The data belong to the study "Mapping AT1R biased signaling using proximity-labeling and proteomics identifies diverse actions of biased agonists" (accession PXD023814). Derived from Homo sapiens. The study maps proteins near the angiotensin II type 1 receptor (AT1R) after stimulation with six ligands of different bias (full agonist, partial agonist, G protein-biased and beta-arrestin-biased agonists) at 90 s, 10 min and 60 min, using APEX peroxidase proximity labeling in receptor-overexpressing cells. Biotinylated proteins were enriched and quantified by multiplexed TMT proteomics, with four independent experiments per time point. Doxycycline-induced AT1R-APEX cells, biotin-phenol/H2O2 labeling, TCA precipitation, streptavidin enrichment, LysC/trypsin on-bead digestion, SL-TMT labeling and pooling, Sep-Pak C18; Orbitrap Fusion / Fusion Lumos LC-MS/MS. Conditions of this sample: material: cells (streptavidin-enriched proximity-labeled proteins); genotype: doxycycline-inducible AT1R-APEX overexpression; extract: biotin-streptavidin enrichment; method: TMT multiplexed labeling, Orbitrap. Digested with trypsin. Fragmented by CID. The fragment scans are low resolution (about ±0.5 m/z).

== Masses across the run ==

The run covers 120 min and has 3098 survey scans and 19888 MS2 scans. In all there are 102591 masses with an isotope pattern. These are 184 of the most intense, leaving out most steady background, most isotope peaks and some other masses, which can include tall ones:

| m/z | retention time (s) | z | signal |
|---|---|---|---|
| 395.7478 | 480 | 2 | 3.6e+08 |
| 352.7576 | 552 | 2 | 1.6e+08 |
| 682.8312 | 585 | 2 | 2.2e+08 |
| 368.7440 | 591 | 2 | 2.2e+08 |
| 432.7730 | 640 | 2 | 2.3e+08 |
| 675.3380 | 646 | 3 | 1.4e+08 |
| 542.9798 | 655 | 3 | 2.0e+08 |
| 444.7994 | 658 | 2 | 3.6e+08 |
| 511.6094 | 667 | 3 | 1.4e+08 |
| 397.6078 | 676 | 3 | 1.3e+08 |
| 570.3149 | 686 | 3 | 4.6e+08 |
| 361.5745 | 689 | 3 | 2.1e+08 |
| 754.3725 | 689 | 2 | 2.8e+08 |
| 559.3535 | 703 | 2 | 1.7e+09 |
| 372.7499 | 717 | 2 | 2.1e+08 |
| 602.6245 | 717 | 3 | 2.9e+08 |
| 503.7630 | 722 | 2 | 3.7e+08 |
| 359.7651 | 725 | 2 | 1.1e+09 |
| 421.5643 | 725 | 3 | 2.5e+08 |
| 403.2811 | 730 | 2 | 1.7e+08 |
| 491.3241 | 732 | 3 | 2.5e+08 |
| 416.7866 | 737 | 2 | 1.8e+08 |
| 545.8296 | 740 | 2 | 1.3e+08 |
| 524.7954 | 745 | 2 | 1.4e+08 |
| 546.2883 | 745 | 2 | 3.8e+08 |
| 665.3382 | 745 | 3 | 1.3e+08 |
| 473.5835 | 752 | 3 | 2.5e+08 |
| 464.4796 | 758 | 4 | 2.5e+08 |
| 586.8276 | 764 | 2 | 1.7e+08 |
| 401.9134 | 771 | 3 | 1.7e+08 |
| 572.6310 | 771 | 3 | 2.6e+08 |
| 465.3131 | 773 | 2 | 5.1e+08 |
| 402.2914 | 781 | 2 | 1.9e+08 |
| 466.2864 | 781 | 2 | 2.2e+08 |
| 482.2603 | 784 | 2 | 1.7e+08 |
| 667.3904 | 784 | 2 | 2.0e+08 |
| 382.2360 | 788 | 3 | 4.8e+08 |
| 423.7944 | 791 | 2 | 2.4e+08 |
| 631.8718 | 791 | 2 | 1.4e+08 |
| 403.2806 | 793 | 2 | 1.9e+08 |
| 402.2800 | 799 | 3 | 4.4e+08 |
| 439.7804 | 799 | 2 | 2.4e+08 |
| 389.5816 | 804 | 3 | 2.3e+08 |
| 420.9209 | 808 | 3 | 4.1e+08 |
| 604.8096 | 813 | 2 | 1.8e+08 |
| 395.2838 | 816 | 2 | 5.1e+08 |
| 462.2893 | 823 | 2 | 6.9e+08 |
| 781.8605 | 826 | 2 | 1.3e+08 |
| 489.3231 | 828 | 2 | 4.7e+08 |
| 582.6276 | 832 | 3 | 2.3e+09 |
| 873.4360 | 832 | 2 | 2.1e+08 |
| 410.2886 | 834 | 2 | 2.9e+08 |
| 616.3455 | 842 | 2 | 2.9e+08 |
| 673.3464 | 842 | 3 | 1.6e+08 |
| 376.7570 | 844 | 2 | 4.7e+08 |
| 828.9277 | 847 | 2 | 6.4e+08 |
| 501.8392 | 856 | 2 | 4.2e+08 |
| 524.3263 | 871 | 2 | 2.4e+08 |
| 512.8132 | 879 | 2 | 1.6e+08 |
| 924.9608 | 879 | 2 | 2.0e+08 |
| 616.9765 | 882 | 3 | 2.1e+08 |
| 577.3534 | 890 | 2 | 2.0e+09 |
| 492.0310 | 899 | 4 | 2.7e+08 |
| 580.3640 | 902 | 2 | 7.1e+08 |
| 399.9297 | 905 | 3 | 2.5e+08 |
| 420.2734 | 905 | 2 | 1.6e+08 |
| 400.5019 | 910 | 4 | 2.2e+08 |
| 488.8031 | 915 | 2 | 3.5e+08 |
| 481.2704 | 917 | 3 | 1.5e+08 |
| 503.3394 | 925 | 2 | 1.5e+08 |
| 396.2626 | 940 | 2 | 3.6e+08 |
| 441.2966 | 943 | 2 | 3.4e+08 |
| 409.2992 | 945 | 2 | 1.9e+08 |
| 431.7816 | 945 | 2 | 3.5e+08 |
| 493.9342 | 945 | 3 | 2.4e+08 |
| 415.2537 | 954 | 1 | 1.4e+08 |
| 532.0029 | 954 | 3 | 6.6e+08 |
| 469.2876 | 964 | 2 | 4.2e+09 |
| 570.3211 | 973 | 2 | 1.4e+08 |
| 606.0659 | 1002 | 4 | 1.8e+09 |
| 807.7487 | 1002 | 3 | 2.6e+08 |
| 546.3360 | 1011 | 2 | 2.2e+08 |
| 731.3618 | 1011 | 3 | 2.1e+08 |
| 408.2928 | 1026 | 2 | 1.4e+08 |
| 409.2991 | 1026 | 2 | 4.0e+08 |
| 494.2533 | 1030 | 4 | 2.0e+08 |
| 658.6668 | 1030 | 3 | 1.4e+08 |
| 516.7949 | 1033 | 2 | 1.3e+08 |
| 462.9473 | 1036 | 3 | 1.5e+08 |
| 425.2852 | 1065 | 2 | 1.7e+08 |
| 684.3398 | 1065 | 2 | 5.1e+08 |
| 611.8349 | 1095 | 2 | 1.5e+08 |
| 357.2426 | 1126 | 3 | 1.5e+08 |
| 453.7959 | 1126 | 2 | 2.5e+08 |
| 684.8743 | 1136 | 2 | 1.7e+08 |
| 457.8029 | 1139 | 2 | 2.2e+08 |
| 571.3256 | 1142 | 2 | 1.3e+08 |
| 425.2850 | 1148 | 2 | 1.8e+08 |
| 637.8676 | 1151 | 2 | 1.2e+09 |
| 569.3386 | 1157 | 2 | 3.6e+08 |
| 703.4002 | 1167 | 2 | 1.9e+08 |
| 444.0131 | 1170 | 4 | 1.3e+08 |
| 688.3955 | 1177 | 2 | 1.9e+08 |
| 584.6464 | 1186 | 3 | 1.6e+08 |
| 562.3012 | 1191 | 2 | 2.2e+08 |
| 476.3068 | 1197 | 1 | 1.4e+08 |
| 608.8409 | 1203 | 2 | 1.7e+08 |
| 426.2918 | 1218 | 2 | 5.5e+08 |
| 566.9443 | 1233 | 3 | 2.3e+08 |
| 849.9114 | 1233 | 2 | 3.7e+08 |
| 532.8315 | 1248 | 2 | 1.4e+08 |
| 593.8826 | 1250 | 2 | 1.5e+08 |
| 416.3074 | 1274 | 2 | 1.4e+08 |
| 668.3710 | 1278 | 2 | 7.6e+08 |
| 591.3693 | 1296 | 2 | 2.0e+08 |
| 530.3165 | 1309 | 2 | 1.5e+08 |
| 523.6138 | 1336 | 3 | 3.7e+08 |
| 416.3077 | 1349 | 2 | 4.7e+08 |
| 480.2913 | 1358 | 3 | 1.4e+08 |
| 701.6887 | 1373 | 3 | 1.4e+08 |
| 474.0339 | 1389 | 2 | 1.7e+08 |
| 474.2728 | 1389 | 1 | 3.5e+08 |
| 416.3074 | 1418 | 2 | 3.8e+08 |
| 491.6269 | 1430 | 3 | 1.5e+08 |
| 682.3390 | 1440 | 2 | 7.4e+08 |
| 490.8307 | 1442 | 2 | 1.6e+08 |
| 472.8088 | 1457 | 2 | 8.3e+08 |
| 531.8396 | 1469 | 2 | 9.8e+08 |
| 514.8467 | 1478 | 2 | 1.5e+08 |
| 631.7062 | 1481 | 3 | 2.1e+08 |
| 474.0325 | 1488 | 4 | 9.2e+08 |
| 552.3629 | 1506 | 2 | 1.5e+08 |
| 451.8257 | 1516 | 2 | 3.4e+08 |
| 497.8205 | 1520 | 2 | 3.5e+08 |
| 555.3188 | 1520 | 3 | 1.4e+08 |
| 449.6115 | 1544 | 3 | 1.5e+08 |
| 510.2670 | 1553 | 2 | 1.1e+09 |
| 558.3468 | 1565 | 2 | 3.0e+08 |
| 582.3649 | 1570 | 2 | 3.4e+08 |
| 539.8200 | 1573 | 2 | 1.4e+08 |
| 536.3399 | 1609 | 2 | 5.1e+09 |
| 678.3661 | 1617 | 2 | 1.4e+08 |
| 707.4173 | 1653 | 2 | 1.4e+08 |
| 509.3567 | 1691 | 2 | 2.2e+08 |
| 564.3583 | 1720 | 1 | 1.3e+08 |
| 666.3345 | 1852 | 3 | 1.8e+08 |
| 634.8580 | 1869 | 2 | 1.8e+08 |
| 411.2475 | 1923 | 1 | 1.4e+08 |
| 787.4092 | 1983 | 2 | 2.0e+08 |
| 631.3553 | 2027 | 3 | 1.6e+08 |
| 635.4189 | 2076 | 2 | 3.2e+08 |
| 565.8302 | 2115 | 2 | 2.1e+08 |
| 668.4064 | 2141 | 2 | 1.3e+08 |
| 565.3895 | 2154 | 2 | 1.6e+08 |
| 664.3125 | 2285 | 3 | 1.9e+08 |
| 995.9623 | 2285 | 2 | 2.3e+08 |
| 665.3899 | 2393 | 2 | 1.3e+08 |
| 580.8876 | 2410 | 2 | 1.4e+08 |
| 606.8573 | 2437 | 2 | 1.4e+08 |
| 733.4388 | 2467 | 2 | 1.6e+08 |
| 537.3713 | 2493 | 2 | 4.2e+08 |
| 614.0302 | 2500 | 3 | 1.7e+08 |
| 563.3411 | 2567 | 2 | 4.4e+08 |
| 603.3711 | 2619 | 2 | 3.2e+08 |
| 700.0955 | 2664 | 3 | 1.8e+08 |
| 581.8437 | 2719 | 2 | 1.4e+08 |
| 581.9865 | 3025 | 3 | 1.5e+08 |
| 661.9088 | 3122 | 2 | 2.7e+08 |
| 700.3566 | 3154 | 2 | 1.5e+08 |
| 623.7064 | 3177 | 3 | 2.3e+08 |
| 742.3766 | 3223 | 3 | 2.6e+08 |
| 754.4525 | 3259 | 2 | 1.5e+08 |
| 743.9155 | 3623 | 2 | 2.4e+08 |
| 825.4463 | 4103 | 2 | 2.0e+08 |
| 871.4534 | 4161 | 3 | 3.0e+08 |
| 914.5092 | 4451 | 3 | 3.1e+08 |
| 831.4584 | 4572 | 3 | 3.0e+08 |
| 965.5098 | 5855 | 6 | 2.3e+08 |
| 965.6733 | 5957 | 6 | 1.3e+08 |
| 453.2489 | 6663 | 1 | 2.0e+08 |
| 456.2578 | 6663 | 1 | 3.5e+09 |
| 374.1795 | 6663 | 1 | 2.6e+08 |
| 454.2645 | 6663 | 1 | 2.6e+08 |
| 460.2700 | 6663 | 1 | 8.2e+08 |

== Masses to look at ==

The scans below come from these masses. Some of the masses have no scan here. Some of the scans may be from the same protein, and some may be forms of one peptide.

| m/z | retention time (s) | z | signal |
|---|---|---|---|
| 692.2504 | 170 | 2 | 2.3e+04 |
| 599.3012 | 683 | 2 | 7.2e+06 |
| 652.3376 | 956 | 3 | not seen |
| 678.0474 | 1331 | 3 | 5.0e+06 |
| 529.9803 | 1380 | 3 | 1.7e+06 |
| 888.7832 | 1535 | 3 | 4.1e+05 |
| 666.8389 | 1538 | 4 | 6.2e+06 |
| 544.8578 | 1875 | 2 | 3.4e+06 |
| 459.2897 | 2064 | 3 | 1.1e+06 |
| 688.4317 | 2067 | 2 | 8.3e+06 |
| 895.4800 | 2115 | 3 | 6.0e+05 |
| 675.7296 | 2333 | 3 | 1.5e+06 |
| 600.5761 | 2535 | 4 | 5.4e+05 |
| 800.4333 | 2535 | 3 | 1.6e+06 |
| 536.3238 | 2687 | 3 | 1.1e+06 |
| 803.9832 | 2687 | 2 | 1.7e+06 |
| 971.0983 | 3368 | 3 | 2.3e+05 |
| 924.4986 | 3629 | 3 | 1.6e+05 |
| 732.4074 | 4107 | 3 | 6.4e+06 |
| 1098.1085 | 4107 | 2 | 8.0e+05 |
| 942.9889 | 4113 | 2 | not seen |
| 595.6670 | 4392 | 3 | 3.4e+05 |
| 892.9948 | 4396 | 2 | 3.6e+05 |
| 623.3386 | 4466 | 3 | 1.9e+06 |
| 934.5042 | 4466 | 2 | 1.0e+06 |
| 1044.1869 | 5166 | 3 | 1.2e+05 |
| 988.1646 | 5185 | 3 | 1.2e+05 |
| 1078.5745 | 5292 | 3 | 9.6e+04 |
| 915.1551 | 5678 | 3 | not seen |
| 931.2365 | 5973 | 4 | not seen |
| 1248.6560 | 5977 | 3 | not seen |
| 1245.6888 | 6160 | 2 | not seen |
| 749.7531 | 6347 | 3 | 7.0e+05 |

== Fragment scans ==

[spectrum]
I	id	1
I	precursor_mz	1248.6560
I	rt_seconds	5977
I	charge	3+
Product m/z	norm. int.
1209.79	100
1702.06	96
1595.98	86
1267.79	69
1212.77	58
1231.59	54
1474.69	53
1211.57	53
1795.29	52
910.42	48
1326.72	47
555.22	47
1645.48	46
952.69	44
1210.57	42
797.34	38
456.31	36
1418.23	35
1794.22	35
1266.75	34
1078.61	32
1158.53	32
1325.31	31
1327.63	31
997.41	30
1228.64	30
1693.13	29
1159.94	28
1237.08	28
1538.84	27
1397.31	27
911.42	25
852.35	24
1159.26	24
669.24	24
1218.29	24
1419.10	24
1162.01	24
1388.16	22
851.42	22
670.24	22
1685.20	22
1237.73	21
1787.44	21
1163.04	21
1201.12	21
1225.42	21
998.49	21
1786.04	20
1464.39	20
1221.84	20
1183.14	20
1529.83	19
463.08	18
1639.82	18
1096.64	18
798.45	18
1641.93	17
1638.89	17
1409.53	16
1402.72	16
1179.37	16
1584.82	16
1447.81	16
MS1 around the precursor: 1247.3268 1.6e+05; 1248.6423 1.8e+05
Possible identities: unassigned

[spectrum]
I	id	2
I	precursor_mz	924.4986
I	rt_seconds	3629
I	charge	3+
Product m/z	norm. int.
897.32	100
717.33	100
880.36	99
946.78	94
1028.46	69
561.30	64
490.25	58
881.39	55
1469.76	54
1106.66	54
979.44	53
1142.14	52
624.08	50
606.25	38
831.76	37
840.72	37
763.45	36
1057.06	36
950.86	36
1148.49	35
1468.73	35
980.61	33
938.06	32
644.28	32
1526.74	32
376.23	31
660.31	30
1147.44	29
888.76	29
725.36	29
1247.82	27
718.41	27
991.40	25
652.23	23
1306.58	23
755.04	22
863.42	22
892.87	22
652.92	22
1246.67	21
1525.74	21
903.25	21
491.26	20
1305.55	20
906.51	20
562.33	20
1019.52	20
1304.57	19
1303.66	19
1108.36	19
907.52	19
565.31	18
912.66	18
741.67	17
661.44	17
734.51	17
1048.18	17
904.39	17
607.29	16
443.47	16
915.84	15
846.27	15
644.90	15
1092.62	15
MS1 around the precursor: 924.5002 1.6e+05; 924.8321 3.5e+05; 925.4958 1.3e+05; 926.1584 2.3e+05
Possible identities:
1. [+229.1629]-VNYPNSGSVSAYGPGLVYGVANK[+229.1629]: confident
Peak assignments:
376.23 y1
490.25 y2
491.26 y2 isotope
561.30 y3
562.33 y3 isotope
606.25 b3
607.29 b3 isotope
624.08 y10++
644.28 b11-H2O++
652.23 y11++
660.31 y4
717.33 y5
718.41 y5 isotope
763.45 b13++
840.72 b15++
863.42 y6-NH3
880.36 y6
881.39 y6 isotope
946.78 b17++
979.44 y7
980.61 y7 isotope
1028.46 b18++
1092.62 y8
1147.44 b9
1246.67 y10
1303.66 y11
1304.57 y11 isotope
1305.55 b11
1468.73 b12
1525.74 b13

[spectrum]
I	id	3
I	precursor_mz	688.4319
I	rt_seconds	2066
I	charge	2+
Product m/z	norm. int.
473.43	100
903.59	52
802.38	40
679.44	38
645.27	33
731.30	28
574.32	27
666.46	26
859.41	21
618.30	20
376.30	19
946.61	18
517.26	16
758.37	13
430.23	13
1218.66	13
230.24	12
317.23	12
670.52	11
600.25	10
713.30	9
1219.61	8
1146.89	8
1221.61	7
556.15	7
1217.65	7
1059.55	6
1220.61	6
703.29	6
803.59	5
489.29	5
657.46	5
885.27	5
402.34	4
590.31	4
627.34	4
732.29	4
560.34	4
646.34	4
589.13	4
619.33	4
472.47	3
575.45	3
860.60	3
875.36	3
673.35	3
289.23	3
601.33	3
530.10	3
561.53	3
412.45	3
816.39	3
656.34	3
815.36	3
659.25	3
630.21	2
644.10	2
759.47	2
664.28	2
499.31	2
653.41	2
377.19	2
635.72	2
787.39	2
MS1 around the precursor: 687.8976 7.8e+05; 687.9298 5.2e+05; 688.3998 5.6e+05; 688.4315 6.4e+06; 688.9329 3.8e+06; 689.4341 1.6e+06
Possible identities:
1. [+229.1629]-SLSTLATPK[+229.1629]: confident
Peak assignments:
289.23 a1
317.23 b1
376.30 y1
377.19 y1 isotope
402.34 a2
430.23 b2
473.43 y2
489.29 a3
499.31 b3-H2O
517.26 b3
574.32 y3
575.45 y3 isotope
590.31 a4
600.25 b4-H2O
601.33 b4-H2O isotope
618.30 b4
619.33 b4 isotope
627.34 y4-H2O
645.27 y4
646.34 y4 isotope
679.44 prec-H2O++
713.30 b5-H2O
731.30 b5
732.29 b5 isotope
758.37 y5
759.47 y5 isotope
802.38 b6
859.41 y6
860.60 y6 isotope
903.59 b7
946.61 y7
1059.55 y8

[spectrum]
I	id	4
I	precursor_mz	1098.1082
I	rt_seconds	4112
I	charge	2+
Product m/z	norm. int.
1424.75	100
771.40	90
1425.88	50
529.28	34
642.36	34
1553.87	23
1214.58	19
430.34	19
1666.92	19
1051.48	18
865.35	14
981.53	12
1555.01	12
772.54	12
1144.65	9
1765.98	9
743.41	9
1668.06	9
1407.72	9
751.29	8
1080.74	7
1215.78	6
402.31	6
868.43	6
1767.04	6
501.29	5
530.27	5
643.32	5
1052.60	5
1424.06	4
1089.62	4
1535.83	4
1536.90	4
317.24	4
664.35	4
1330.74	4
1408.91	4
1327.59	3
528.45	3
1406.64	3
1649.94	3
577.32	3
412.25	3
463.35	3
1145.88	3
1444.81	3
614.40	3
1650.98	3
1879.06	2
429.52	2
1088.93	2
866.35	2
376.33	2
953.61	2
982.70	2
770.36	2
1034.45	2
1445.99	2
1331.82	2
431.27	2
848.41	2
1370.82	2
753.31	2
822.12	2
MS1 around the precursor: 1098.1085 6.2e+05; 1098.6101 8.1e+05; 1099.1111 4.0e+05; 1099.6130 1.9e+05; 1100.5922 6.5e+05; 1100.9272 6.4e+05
Possible identities:
1. [+229.1629]-SIVLEPIYWNSSNSK[+229.1629]: confident
Peak assignments:
317.24 b1
376.33 y1
402.31 a2
412.25 b2-H2O
430.34 b2
431.27 b2 isotope
463.35 y2
501.29 a3
529.28 b3
530.27 b3 isotope
577.32 y3
614.40 a4
642.36 b4
643.32 b4 isotope
664.35 y4
743.41 a5
751.29 y5
753.31 b5-H2O
771.40 b5
772.54 b5 isotope
848.41 y6-NH3
865.35 y6
866.35 y6 isotope
868.43 b6
953.61 a7
981.53 b7
982.70 b7 isotope
1034.45 y7-NH3
1051.48 y7
1052.60 y7 isotope
1144.65 b8
1214.58 y8
1327.59 y9
1330.74 b9
1331.82 b9 isotope
1406.64 y10-H2O
1407.72 y10-NH3
1408.91 y10-NH3 isotope
1424.75 y10
1425.88 y10 isotope
1444.81 b10
1445.99 b10 isotope
1535.83 y11-H2O
1536.90 y11-H2O isotope
1553.87 y11
1555.01 y11 isotope
1649.94 y12-NH3
1650.98 y12-NH3 isotope
1666.92 y12
1668.06 y12 isotope
1765.98 y13
1767.04 y13 isotope
1879.06 y14

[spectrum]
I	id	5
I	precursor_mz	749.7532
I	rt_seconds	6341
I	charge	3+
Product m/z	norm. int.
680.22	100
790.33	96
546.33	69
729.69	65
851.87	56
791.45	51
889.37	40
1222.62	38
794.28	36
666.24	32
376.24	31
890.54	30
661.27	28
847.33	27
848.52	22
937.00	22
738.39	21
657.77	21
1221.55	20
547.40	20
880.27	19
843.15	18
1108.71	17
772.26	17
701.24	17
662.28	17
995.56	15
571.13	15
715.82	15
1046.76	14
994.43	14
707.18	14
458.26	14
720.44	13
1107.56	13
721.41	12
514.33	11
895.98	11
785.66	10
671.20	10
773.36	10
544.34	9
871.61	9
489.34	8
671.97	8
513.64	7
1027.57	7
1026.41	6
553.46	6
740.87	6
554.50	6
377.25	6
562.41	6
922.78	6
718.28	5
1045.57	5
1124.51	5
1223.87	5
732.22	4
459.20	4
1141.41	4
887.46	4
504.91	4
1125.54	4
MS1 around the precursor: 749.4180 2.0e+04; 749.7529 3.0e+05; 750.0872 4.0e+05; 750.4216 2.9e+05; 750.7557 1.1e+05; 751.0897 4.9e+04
Possible identities:
1. [+229.1629]-LDIFEFLNHVEDGLK[+229.1629]: confident
Peak assignments:
376.24 y1
377.25 y1 isotope
458.26 b2
459.20 b2 isotope
489.34 y2
513.64 y7++
546.33 y3
547.40 y3 isotope
571.13 b3 or y8++
661.27 y4
680.22 b9++
701.24 y10++
718.28 b4
720.44 b10-H2O++
729.69 b10++
772.26 y5-H2O
790.33 y5
791.45 y5 isotope
794.28 b11++
847.33 b5
851.87 b12++
880.27 b13++
889.37 y6
890.54 y6 isotope
994.43 b6
1026.41 y7
1107.56 b7
1221.55 b8

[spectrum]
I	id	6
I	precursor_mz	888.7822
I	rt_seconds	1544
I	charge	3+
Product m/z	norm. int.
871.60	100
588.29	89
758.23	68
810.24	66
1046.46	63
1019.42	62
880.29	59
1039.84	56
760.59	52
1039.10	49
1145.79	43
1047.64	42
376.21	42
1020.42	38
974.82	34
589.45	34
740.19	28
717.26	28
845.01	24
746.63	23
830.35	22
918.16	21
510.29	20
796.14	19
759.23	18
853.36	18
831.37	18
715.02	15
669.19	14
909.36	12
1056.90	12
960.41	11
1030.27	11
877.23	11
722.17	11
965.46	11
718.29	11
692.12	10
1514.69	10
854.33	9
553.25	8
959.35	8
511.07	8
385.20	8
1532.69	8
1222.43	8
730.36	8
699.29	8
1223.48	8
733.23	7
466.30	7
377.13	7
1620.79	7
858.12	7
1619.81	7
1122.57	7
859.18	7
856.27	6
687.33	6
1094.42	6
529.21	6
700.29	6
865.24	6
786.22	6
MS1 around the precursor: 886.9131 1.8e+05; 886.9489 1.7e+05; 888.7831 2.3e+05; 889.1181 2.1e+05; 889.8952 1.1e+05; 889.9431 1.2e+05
Possible identities:
1. [+229.1629]-VHSPSGAVEEC[+57.0215]HVSELEPDK[+229.1629]: confident
Peak assignments:
376.21 y1
377.13 y1 isotope
466.30 b2
553.25 b3
588.29 y3
589.45 y3 isotope
692.12 b11++
699.29 y4-H2O
717.26 y4
718.29 y4 isotope
722.17 y10++
760.59 b12++
786.22 y11++
810.24 b13++
830.35 y5
853.36 b14++
909.36 b15-H2O++ or b15-NH3++
918.16 b15++
959.35 y6
965.46 b16-H2O++
974.82 b16++
1039.10 b17++
1046.46 y7
1047.64 y7 isotope
1056.90 y17++
1222.43 b10
1223.48 b10 isotope

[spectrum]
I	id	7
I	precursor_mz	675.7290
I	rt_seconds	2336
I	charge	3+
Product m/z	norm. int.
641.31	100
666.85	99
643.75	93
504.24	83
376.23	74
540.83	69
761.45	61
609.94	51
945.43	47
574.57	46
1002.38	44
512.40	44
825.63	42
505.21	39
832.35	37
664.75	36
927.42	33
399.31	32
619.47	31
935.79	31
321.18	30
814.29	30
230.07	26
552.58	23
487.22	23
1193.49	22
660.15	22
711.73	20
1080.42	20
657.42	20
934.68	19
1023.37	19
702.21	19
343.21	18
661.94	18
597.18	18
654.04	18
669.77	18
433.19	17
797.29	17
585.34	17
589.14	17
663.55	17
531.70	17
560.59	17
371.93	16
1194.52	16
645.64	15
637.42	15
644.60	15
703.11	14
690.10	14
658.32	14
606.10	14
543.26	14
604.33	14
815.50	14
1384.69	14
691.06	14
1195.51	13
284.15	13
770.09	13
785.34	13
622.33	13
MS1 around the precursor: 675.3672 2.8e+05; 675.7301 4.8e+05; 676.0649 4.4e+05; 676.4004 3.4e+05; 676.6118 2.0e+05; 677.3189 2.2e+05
Possible identities:
1. [+229.1629]-ILSTSTIGPEGVHQK[+229.1629]: confident
Peak assignments:
321.18 y3++
343.21 b1
376.23 y1
399.31 y5++
487.22 y2-NH3
504.24 y2
512.40 y7++
531.70 y8-H2O++
540.83 y8++
543.26 b3
597.18 y9++
641.31 y3
643.75 b11++
669.77 prec-H2O+++
761.45 b13++
785.34 y13++
797.29 y5
814.29 b6-H2O
825.63 b14++
832.35 b6
927.42 b7-H2O
945.43 b7
1002.38 b8
1023.37 y7
1080.42 y8
1193.49 y9
1194.52 y9 isotope
1384.69 b12

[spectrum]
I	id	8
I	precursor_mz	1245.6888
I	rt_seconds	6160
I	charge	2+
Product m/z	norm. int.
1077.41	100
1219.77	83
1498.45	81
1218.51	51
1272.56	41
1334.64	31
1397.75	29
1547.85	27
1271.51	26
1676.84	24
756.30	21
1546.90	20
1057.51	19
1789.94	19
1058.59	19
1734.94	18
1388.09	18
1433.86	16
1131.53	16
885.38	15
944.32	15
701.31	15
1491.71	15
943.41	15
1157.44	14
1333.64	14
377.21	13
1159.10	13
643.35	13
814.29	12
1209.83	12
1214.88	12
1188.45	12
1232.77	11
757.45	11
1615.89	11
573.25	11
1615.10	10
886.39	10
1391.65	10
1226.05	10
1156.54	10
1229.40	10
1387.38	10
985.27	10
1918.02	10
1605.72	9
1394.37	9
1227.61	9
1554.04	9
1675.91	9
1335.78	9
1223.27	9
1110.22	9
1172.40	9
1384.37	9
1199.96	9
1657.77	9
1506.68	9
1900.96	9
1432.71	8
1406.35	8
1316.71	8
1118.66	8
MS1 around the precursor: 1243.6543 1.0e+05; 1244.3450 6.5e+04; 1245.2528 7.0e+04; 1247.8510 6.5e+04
Possible identities:
1. [+229.1629]-FPVQLEN[+0.9840]VDSFVELGQVALR: fairly confident
Peak assignments:
377.21 b1
573.25 b3
643.35 y6
701.31 b4
756.30 y7
757.45 y7 isotope
814.29 b5
885.38 y8
886.39 y8 isotope
943.41 b6
1057.51 y19++
1131.53 y10
1157.44 b8
1218.51 y11
1272.56 b9
1333.64 y12
1432.71 y13
1506.68 b11
1547.85 y14
1605.72 b12
1676.84 y15
1734.94 b13
1789.94 y16
1900.96 y17-NH3
1918.02 y17

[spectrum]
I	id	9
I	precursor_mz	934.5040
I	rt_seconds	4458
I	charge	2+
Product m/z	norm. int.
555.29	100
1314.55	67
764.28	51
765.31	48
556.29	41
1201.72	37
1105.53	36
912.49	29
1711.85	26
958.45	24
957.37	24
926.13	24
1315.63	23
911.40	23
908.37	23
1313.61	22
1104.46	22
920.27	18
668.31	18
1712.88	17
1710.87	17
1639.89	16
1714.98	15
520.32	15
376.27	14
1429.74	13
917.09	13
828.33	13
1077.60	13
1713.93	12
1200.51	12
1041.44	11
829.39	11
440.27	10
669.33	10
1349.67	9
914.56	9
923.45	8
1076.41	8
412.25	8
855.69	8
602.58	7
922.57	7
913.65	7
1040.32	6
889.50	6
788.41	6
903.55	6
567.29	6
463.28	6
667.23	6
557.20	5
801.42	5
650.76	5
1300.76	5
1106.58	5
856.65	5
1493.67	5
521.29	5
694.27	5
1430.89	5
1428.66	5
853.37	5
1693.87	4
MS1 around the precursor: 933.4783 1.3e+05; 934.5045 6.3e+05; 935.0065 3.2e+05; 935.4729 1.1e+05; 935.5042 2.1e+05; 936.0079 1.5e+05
Possible identities:
1. [+229.1629]-PLDIC[+57.0215]EFPFGSK[+229.1629]: confident
Peak assignments:
376.27 y1
412.25 a2
440.27 b2
463.28 y2
520.32 y3
521.29 y3 isotope
555.29 b3
556.29 b3 isotope
667.23 y4
668.31 b4
669.33 b4 isotope
764.28 y5
828.33 b5
911.40 y6
957.37 b6
1076.41 a7
1104.46 b7
1200.51 y8
1201.72 b8
1313.61 y9
1428.66 y10

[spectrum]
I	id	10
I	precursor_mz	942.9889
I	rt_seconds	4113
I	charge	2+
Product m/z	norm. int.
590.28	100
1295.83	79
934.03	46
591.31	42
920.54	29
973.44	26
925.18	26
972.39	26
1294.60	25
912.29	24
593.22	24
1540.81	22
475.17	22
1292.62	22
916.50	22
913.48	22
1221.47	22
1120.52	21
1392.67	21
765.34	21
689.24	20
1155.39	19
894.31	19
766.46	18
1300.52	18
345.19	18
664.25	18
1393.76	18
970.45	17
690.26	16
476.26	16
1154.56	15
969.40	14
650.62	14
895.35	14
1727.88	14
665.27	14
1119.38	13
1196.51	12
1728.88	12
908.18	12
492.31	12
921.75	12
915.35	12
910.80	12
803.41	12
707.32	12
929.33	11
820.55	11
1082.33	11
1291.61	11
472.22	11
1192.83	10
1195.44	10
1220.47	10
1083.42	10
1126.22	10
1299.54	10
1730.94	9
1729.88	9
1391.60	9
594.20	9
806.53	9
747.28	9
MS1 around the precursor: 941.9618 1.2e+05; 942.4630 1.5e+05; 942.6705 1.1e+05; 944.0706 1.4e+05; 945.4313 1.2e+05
Possible identities: none found

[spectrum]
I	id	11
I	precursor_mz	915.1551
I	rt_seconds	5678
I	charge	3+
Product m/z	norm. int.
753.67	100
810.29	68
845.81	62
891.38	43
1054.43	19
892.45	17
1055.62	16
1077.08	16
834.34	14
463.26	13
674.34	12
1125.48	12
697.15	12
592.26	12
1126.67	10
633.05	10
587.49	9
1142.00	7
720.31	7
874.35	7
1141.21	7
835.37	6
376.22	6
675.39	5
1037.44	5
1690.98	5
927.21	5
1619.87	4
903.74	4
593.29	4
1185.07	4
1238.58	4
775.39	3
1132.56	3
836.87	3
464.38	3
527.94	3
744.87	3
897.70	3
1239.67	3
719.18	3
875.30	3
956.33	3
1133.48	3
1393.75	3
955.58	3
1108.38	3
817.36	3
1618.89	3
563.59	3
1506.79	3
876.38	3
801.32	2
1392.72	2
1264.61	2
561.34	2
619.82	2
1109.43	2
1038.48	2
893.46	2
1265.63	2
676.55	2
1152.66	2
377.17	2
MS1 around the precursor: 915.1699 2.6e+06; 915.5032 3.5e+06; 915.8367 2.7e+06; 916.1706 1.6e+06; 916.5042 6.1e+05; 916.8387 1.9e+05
Possible identities:
1. [+229.1629]-FLAITTDC[+57.0215]LQILAYGNQESK[+229.1629]: tentative
2. [+229.1629]-FLAITTDC[+57.0215]LQLLAYGNQESK[+229.1629]: tentative
Peak assignments (first sequence):
376.22 y1
377.17 b1
463.26 y2
464.38 y2 isotope
561.34 b3
592.26 y3
593.29 y3 isotope
619.82 y9++
633.05 b9++
674.34 b4
675.39 b4 isotope
697.15 b10++
720.31 y4
753.67 b11++
775.39 b5
810.29 b12++
817.36 y5-NH3
834.34 y5
835.37 y5 isotope
845.81 b13++
874.35 y6-NH3
875.30 y6-NH3 isotope
891.38 y6
892.45 y6 isotope
955.58 b15++
1037.44 y7-NH3
1038.48 y7-NH3 isotope
1054.43 y7
1125.48 y8
1126.67 y8 isotope
1141.21 b18++
1238.58 y9
1239.67 y9 isotope
1264.61 b9
1265.63 b9 isotope
1392.72 b10
1618.89 b12

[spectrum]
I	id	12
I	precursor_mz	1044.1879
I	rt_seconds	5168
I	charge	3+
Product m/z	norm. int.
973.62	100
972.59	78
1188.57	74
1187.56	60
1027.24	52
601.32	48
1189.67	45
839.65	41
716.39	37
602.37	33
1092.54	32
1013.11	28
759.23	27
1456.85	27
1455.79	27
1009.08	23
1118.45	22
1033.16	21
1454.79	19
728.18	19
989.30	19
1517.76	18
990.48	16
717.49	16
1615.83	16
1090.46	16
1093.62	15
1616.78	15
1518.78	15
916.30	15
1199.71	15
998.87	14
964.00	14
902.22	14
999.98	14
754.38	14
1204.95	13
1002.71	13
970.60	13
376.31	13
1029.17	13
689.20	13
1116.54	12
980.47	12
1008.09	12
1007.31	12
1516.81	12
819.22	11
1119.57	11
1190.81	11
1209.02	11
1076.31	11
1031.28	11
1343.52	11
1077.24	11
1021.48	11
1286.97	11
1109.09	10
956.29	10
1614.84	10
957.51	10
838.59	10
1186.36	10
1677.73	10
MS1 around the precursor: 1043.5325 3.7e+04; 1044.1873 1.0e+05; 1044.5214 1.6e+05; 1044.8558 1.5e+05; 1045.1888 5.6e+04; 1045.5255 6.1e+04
Possible identities:
1. [+229.1629]-ALGALVDSC[+57.0215]APGLC[+57.0215]PDWESWDPQK[+229.1629]: confident
Peak assignments:
376.31 y1
601.32 y3
716.39 y4
717.49 y4 isotope
728.18 b13++
754.38 b6
972.59 y14++
1008.09 y15++
1116.54 b9
1118.45 y7
1119.57 y7 isotope
1187.56 b10
1454.79 b13
1516.81 y10
1614.84 b14

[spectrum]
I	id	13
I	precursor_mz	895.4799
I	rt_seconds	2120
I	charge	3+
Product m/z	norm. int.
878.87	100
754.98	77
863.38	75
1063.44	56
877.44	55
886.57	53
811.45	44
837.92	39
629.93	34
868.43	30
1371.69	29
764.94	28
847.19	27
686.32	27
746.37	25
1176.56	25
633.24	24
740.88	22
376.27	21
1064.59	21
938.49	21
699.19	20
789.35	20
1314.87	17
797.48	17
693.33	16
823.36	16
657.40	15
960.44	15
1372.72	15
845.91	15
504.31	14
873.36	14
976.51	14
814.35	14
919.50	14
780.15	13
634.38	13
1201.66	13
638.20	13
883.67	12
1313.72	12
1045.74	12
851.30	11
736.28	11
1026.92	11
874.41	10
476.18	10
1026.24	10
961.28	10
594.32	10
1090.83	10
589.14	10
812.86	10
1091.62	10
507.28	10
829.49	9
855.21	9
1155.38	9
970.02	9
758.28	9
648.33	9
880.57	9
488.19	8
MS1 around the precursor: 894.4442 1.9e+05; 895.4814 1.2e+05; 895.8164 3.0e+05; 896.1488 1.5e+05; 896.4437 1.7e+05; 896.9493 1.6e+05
Possible identities:
1. [+229.1629]-ERQEEQSAAIHISETLEQK[+229.1629]: confident
Peak assignments:
376.27 y1
504.31 y2
594.32 b8++
629.93 b9++
633.24 y3
634.38 y3 isotope
657.40 y9++
686.32 b10++
746.37 y4
754.98 b11++
811.45 b12++
845.91 b13-H2O++
873.36 a5
919.50 b14++
970.02 b15++
976.51 y6
1026.92 b16++
1063.44 y7
1064.59 y7 isotope
1176.56 y8
1313.72 y9
1371.69 b10
1372.72 b10 isotope

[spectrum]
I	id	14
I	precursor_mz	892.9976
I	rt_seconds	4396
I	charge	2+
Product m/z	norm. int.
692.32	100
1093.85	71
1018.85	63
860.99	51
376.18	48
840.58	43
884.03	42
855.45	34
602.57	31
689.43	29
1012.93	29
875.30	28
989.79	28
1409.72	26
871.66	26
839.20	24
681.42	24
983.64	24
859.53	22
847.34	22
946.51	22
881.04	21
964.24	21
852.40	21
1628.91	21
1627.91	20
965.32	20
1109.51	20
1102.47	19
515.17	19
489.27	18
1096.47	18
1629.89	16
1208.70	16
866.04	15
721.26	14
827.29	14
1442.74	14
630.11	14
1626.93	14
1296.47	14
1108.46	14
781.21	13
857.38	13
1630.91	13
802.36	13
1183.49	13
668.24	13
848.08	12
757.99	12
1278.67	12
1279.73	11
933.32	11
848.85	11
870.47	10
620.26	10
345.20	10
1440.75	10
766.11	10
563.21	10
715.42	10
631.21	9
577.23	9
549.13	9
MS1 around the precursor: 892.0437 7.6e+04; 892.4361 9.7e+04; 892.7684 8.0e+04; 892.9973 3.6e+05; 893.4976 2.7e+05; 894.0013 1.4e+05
Possible identities:
1. [+229.1629]-DTMDFSGLSLIK[+229.1629]: confident
Peak assignments:
345.20 b1
376.18 y1
489.27 y2
549.13 a3
577.23 b3
602.57 y3
689.43 y4
692.32 b4
802.36 y5
839.20 b5
859.53 y6
884.03 prec-H2O++
946.51 y7
1093.85 y8
1096.47 b8
1183.49 b9
1208.70 y9
1278.67 b10-H2O
1279.73 b10-H2O isotope
1296.47 b10
1409.72 b11
1440.75 y11

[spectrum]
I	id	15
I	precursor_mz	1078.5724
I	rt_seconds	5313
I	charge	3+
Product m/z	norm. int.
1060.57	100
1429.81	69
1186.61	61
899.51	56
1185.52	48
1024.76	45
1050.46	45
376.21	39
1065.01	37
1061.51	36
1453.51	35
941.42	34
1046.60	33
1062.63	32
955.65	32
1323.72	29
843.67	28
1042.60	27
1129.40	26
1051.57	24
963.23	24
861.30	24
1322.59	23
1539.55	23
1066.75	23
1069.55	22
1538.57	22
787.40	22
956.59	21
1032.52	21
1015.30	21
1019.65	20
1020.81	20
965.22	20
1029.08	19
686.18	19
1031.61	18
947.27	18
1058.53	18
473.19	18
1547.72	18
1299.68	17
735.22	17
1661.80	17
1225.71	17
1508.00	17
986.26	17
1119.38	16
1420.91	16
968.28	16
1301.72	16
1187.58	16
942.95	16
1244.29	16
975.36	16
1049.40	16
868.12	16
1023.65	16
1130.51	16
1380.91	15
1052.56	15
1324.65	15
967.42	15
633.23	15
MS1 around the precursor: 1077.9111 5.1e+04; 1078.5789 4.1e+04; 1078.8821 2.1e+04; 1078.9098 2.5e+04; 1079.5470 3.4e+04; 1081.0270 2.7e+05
Possible identities:
1. [+229.1629]-QDVTSTPC[+57.0215]WIEIHLHGPLQ[+0.9840]WLDK[+229.1629] via the M+1 peak: tentative
2. [+229.1629]-QDVTSTPC[+57.0215]WIEIHLHGPLQWLDK[+229.1629] via the M+2 peak: doubtful
Peak assignments (first sequence):
376.21 y1
473.19 b2
787.40 y11++
861.30 b6
941.42 b7-NH3
955.65 b14++
965.22 y14++
1032.52 y6
1058.53 y15++
1186.61 y8
1187.58 y8 isotope
1323.72 y9
1324.65 y9 isotope
1380.91 y21++

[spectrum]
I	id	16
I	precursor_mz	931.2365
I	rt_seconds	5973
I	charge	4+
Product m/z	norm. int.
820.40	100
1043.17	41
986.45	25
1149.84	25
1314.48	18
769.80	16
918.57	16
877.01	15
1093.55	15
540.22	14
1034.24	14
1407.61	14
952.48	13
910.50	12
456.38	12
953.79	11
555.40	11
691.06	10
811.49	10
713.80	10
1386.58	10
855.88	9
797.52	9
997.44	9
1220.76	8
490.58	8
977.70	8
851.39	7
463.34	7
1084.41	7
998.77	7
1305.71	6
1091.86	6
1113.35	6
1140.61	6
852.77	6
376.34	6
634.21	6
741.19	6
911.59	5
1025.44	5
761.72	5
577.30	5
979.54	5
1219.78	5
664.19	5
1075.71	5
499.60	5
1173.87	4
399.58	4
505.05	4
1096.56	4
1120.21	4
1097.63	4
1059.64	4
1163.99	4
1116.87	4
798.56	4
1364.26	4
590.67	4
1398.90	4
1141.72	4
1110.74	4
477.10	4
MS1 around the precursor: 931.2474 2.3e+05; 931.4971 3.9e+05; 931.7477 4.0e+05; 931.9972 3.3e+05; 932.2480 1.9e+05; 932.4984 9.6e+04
Possible identities:
1. [+229.1629]-ILVNQLSVDDVNVLTC[+57.0215]ATGTLSNLTC[+57.0215]NNSK[+229.1629]: fairly confident
Peak assignments:
376.34 y1
456.38 b2
463.34 y2
555.40 b3
577.30 y3
797.52 b5
798.56 b5 isotope
820.40 y13++ or b13++
851.39 y5
910.50 b6
911.59 b6 isotope
952.48 y6
979.54 b7-H2O
986.45 y16++
1093.55 b18++
1096.56 b8
1219.78 b21-H2O++

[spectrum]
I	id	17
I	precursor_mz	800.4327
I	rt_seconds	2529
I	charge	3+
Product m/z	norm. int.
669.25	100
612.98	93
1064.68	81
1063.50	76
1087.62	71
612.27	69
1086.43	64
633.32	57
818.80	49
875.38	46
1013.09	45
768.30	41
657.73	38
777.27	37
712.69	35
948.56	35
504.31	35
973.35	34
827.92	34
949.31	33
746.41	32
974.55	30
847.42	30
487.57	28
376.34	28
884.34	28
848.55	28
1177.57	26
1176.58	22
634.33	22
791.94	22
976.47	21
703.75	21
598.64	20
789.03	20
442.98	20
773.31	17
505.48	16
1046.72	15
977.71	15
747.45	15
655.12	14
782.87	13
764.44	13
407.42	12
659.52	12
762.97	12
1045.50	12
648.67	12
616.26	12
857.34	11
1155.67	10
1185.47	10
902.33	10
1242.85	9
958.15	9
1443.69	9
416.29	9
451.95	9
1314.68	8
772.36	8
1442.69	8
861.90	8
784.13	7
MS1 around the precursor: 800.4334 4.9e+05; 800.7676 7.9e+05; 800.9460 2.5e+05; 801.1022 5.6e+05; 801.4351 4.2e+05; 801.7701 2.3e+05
Relative to scan 13, the neutral mass is about 285.14 Da lighter. Recurring here: that scan's y1, y2, y3, y4, y6, y7, y8 and y9++. Moved by the same mass, divided by the ion's charge: scan 13's b10 to 1086.43 (b8 here), b11++ to 612.27 (b9++ here), b12++ to 669.25 (b10++ here), b14++ to 777.27 (b12++ here).
Possible identities:
1. [+229.1629]-QEEQSAAIHISETLEQK[+229.1629]: confident
Peak assignments:
376.34 y1
416.29 b5++
504.31 y2
612.27 b9++
616.26 b3
633.32 y3
634.33 y3 isotope
657.73 y9++
669.25 b10++
712.69 b11++
746.41 y4
747.45 y4 isotope
777.27 b12++
847.42 y5
884.34 b6-H2O or b14++
902.33 b6
948.56 b15++
973.35 b7
976.47 y6
1045.50 y7-H2O
1063.50 y7
1086.43 b8
1176.58 y8

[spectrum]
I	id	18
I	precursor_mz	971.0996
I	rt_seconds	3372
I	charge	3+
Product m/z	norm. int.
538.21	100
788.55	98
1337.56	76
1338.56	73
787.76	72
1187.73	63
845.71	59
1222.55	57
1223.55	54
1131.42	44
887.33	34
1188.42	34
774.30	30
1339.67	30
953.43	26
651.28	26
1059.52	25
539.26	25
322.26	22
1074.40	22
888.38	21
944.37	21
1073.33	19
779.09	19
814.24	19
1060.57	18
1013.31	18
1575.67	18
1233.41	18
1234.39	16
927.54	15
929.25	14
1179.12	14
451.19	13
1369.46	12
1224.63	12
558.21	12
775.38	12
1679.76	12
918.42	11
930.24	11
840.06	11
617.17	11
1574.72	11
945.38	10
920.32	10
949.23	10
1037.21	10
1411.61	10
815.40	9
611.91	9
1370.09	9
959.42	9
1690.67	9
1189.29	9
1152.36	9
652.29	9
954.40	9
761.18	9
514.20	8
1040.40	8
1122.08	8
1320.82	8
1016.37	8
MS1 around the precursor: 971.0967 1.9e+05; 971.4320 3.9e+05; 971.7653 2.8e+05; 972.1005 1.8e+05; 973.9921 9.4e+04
Possible identities:
1. [+229.1629]-TVQSELGDYDPDEC[+57.0215]GSDYISEFR: confident
Peak assignments:
322.26 y2
451.19 y3
538.21 y4
539.26 y4 isotope
558.21 b3
611.91 b9++
617.17 y10++ or a4
651.28 y5
652.29 y5 isotope
774.30 b5
787.76 y13++
814.24 y6
815.40 y6 isotope
840.06 b13++
845.71 y14++
887.33 b6
888.38 b6 isotope
920.32 b14++
929.25 y7
944.37 b7
945.38 b7 isotope
1013.31 y17++
1016.37 y8
1040.40 b17-H2O++
1059.52 b8
1060.57 b8 isotope
1073.33 y9
1122.08 b18-H2O++
1131.42 b18++
1187.73 b19++
1222.55 b9
1223.55 b9 isotope
1233.41 y10
1234.39 y10 isotope
1337.56 b10
1338.56 b10 isotope
1369.46 b22++
1574.72 y13

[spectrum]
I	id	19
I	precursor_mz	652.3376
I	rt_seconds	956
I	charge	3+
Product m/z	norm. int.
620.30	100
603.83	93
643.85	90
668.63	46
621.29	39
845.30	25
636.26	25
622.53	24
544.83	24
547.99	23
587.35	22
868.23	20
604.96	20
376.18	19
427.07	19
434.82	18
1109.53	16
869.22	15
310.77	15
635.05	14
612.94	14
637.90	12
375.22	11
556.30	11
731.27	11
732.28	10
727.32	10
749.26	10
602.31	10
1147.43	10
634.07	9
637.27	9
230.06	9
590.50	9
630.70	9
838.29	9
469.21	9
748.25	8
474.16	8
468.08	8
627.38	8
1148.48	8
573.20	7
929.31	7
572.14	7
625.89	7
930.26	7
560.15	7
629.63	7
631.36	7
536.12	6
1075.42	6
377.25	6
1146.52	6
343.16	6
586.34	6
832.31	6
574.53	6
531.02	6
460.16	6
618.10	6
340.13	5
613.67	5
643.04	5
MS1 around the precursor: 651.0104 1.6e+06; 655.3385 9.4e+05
Possible identities:
1. [+229.1629]-EDAHADPEIQPM[+15.9949]K[+229.1629]: confident
Peak assignments:
310.77 y3++
376.18 y1
434.82 b6++
474.16 b2
547.99 b8++
602.31 y3-H2O or y8++
603.83 b9++
620.30 y3
621.29 y3 isotope
668.63 b10++
731.27 y4-NH3
748.25 y4
868.23 b6

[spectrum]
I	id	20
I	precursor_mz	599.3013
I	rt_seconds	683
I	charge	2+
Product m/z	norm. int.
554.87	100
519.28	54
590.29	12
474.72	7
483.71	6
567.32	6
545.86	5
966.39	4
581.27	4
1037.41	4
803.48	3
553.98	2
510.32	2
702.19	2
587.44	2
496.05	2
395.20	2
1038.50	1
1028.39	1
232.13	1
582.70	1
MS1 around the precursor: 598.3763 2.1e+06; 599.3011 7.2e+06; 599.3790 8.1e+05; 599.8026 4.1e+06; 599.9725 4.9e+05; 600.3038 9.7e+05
Possible identities:
1. [+229.1629]-NEGTATYAAA: fairly confident
Peak assignments:
232.13 y3
395.20 y4
567.32 y6
590.29 prec-H2O++
803.48 b6
966.39 b7
1037.41 b8
1038.50 b8 isotope

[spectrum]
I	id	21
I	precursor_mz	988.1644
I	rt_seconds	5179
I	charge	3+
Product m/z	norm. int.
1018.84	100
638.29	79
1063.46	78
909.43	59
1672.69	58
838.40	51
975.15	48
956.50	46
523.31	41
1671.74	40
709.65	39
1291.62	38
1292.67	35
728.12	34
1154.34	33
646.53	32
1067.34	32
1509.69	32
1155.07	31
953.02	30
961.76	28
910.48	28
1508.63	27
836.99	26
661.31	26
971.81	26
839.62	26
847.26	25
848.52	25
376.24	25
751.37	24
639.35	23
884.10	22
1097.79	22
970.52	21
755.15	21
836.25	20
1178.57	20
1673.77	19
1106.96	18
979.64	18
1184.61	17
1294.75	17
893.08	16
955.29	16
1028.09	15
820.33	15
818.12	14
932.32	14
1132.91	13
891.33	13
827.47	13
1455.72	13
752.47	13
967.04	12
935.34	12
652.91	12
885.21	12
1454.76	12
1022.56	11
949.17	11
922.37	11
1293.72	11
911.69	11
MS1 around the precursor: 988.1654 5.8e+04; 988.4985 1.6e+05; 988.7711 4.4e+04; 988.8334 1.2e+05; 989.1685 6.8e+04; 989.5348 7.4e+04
Possible identities:
1. [+229.1629]-C[+57.0215]SAIWSEDGC[+57.0215]IYPATIASIDFK[+229.1629]: confident
Peak assignments:
376.24 y1
523.31 y2
638.29 y3
639.35 y3 isotope
646.53 y10++
661.31 b4
728.12 y11++
751.37 y4
752.47 y4 isotope
755.15 b11++
827.47 b12-H2O++
836.25 b12++
838.40 y5
847.26 b5
884.10 y14-H2O++
893.08 y14++
909.43 y6
910.48 y6 isotope
1022.56 y7
1063.46 b7
1106.96 b18++
1178.57 b8
1291.62 y10
1292.67 y10 isotope
1454.76 y11
1455.72 y11 isotope
1508.63 b11
1509.69 b11 isotope
1671.74 b12

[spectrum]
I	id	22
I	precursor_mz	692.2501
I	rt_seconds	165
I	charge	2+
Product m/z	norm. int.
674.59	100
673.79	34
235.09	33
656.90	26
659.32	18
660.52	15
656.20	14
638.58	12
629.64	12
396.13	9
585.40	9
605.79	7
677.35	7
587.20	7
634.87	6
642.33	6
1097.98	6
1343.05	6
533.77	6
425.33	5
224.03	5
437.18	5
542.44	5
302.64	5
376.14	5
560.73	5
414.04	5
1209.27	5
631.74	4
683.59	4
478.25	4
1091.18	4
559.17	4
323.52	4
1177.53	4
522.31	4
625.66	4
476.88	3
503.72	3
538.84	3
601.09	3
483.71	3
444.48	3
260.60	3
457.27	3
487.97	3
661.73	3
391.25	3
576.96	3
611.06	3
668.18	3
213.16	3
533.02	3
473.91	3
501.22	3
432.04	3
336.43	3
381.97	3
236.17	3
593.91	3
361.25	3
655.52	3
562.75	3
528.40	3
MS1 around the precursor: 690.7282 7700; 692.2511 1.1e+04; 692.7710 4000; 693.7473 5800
Possible identities: no reliable match

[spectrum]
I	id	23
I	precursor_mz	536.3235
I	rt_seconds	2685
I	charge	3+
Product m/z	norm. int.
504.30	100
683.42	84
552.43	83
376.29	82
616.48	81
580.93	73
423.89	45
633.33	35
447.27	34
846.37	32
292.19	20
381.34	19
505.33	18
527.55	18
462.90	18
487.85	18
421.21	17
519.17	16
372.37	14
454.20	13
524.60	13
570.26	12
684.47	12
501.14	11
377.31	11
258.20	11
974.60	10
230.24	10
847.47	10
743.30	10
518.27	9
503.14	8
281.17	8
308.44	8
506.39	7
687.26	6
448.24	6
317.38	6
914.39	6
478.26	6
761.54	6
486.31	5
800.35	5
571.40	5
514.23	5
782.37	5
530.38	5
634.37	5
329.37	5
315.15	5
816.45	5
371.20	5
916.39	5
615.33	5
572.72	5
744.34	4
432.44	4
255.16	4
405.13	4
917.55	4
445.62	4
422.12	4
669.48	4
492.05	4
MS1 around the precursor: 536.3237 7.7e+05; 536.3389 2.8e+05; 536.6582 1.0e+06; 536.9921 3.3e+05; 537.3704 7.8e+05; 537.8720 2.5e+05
Possible identities:
1. [+229.1629]-NLLLYQEGAK[+229.1629]: confident
Peak assignments:
372.37 y5-H2O++
376.29 y1
377.31 y1 isotope
381.34 y5++
423.89 b5++
447.27 y2
448.24 y2 isotope
454.20 y6-NH3++ or y6-H2O++
462.90 y6++
486.31 y3-H2O
487.85 b6++
504.30 y3
505.33 y3 isotope
519.17 y7++
552.43 b7++
570.26 b3
571.40 b3 isotope
580.93 b8++
615.33 y4-H2O
616.48 b9++
633.33 y4
634.37 y4 isotope
683.42 b4
684.47 b4 isotope
761.54 y5
846.37 b5
847.47 b5 isotope
974.60 b6

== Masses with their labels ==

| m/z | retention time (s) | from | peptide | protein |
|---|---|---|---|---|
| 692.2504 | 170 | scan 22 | not assigned | - |
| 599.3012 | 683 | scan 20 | [+229.1629]-NEGTATYAAA | JUP |
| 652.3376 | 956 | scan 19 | [+229.1629]-EDAHADPEIQPM[+15.9949]K[+229.1629] | NRCAM |
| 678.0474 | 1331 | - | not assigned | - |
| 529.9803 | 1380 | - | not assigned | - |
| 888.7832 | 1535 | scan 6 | [+229.1629]-VHSPSGAVEEC[+57.0215]HVSELEPDK[+229.1629] | FLNB |
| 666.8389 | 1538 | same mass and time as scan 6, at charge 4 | [+229.1629]-VHSPSGAVEEC[+57.0215]HVSELEPDK[+229.1629] | FLNB |
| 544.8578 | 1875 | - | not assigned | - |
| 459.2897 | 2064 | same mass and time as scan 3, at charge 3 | [+229.1629]-SLSTLATPK[+229.1629] | EFNB2 |
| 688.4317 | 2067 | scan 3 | [+229.1629]-SLSTLATPK[+229.1629] | EFNB2 |
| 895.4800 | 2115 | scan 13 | [+229.1629]-ERQEEQSAAIHISETLEQK[+229.1629] | EPB41L3 |
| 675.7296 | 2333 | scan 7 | [+229.1629]-ILSTSTIGPEGVHQK[+229.1629] | PALM2AKAP2 (or a close relative) |
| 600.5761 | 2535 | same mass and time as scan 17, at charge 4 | [+229.1629]-QEEQSAAIHISETLEQK[+229.1629] | EPB41L3 |
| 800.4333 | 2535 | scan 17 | [+229.1629]-QEEQSAAIHISETLEQK[+229.1629] | EPB41L3 |
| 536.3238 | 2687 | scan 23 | [+229.1629]-NLLLYQEGAK[+229.1629] | JUP |
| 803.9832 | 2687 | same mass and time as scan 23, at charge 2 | [+229.1629]-NLLLYQEGAK[+229.1629] | JUP |
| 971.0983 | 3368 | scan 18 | [+229.1629]-TVQSELGDYDPDEC[+57.0215]GSDYISEFR | EPB41L3 |
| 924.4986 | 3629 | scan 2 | [+229.1629]-VNYPNSGSVSAYGPGLVYGVANK[+229.1629] | FLNB |
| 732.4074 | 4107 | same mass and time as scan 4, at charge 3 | [+229.1629]-SIVLEPIYWNSSNSK[+229.1629] | EFNB2 |
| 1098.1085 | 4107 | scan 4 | [+229.1629]-SIVLEPIYWNSSNSK[+229.1629] | EFNB2 |
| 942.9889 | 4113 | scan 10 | not assigned | - |
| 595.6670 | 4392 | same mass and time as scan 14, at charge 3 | [+229.1629]-DTMDFSGLSLIK[+229.1629] | HIP1R |
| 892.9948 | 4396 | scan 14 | [+229.1629]-DTMDFSGLSLIK[+229.1629] | HIP1R |
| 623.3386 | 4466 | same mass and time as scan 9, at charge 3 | [+229.1629]-PLDIC[+57.0215]EFPFGSK[+229.1629] | SMAD5 |
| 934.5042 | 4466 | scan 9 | [+229.1629]-PLDIC[+57.0215]EFPFGSK[+229.1629] | SMAD5 |
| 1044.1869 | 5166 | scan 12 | [+229.1629]-ALGALVDSC[+57.0215]APGLC[+57.0215]PDWESWDPQK[+229.1629] | FLNB |
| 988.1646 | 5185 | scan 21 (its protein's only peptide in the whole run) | [+229.1629]-C[+57.0215]SAIWSEDGC[+57.0215]IYPATIASIDFK[+229.1629] | SMN1 (rests on one peptide) |
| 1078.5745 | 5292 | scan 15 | [+229.1629]-QDVTSTPC[+57.0215]WIEIHLHGPLQ[+0.9840]WLDK[+229.1629] via the M+1 peak (only a guess) | SMAD5 (or a close relative), if the peptide is right |
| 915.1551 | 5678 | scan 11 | [+229.1629]-FLAITTDC[+57.0215]LQILAYGNQESK[+229.1629] (I or L uncertain) | JUP (or a close relative) |
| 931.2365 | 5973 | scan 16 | [+229.1629]-ILVNQLSVDDVNVLTC[+57.0215]ATGTLSNLTC[+57.0215]NNSK[+229.1629] | JUP |
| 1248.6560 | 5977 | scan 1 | not assigned | - |
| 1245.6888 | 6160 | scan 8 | [+229.1629]-FPVQLEN[+0.9840]VDSFVELGQVALR | NCSTN |
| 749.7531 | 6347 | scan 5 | [+229.1629]-LDIFEFLNHVEDGLK[+229.1629] | CAND1 |

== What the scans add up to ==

- Scans 2, 6 and 12: 3 peptides of Filamin-B (FLNB, O75369). These scans cover residues 170-193, 1816-1838 and 2323-2342 of its 2602 residues.
- Scans 3 and 4: 2 peptides of Ephrin-B2 (EFNB2, P52799). These scans cover residues 27-41 and 268-276 of its 333 residues.
- Scans 11, 16, 20 and 23: 4 peptides of Junction plakoglobin (JUP, P14923). These scans cover residues 252-261, 284-303, 395-424 and 638-647 of its 745 residues. 1 of the peptides could also come from a close relative.
- Scans 13, 17 and 18: 3 peptides of Band 4.1-like protein 3 (EPB41L3, Q9Y2J2). These scans cover residues 232-254 and 925-943 of its 1087 residues.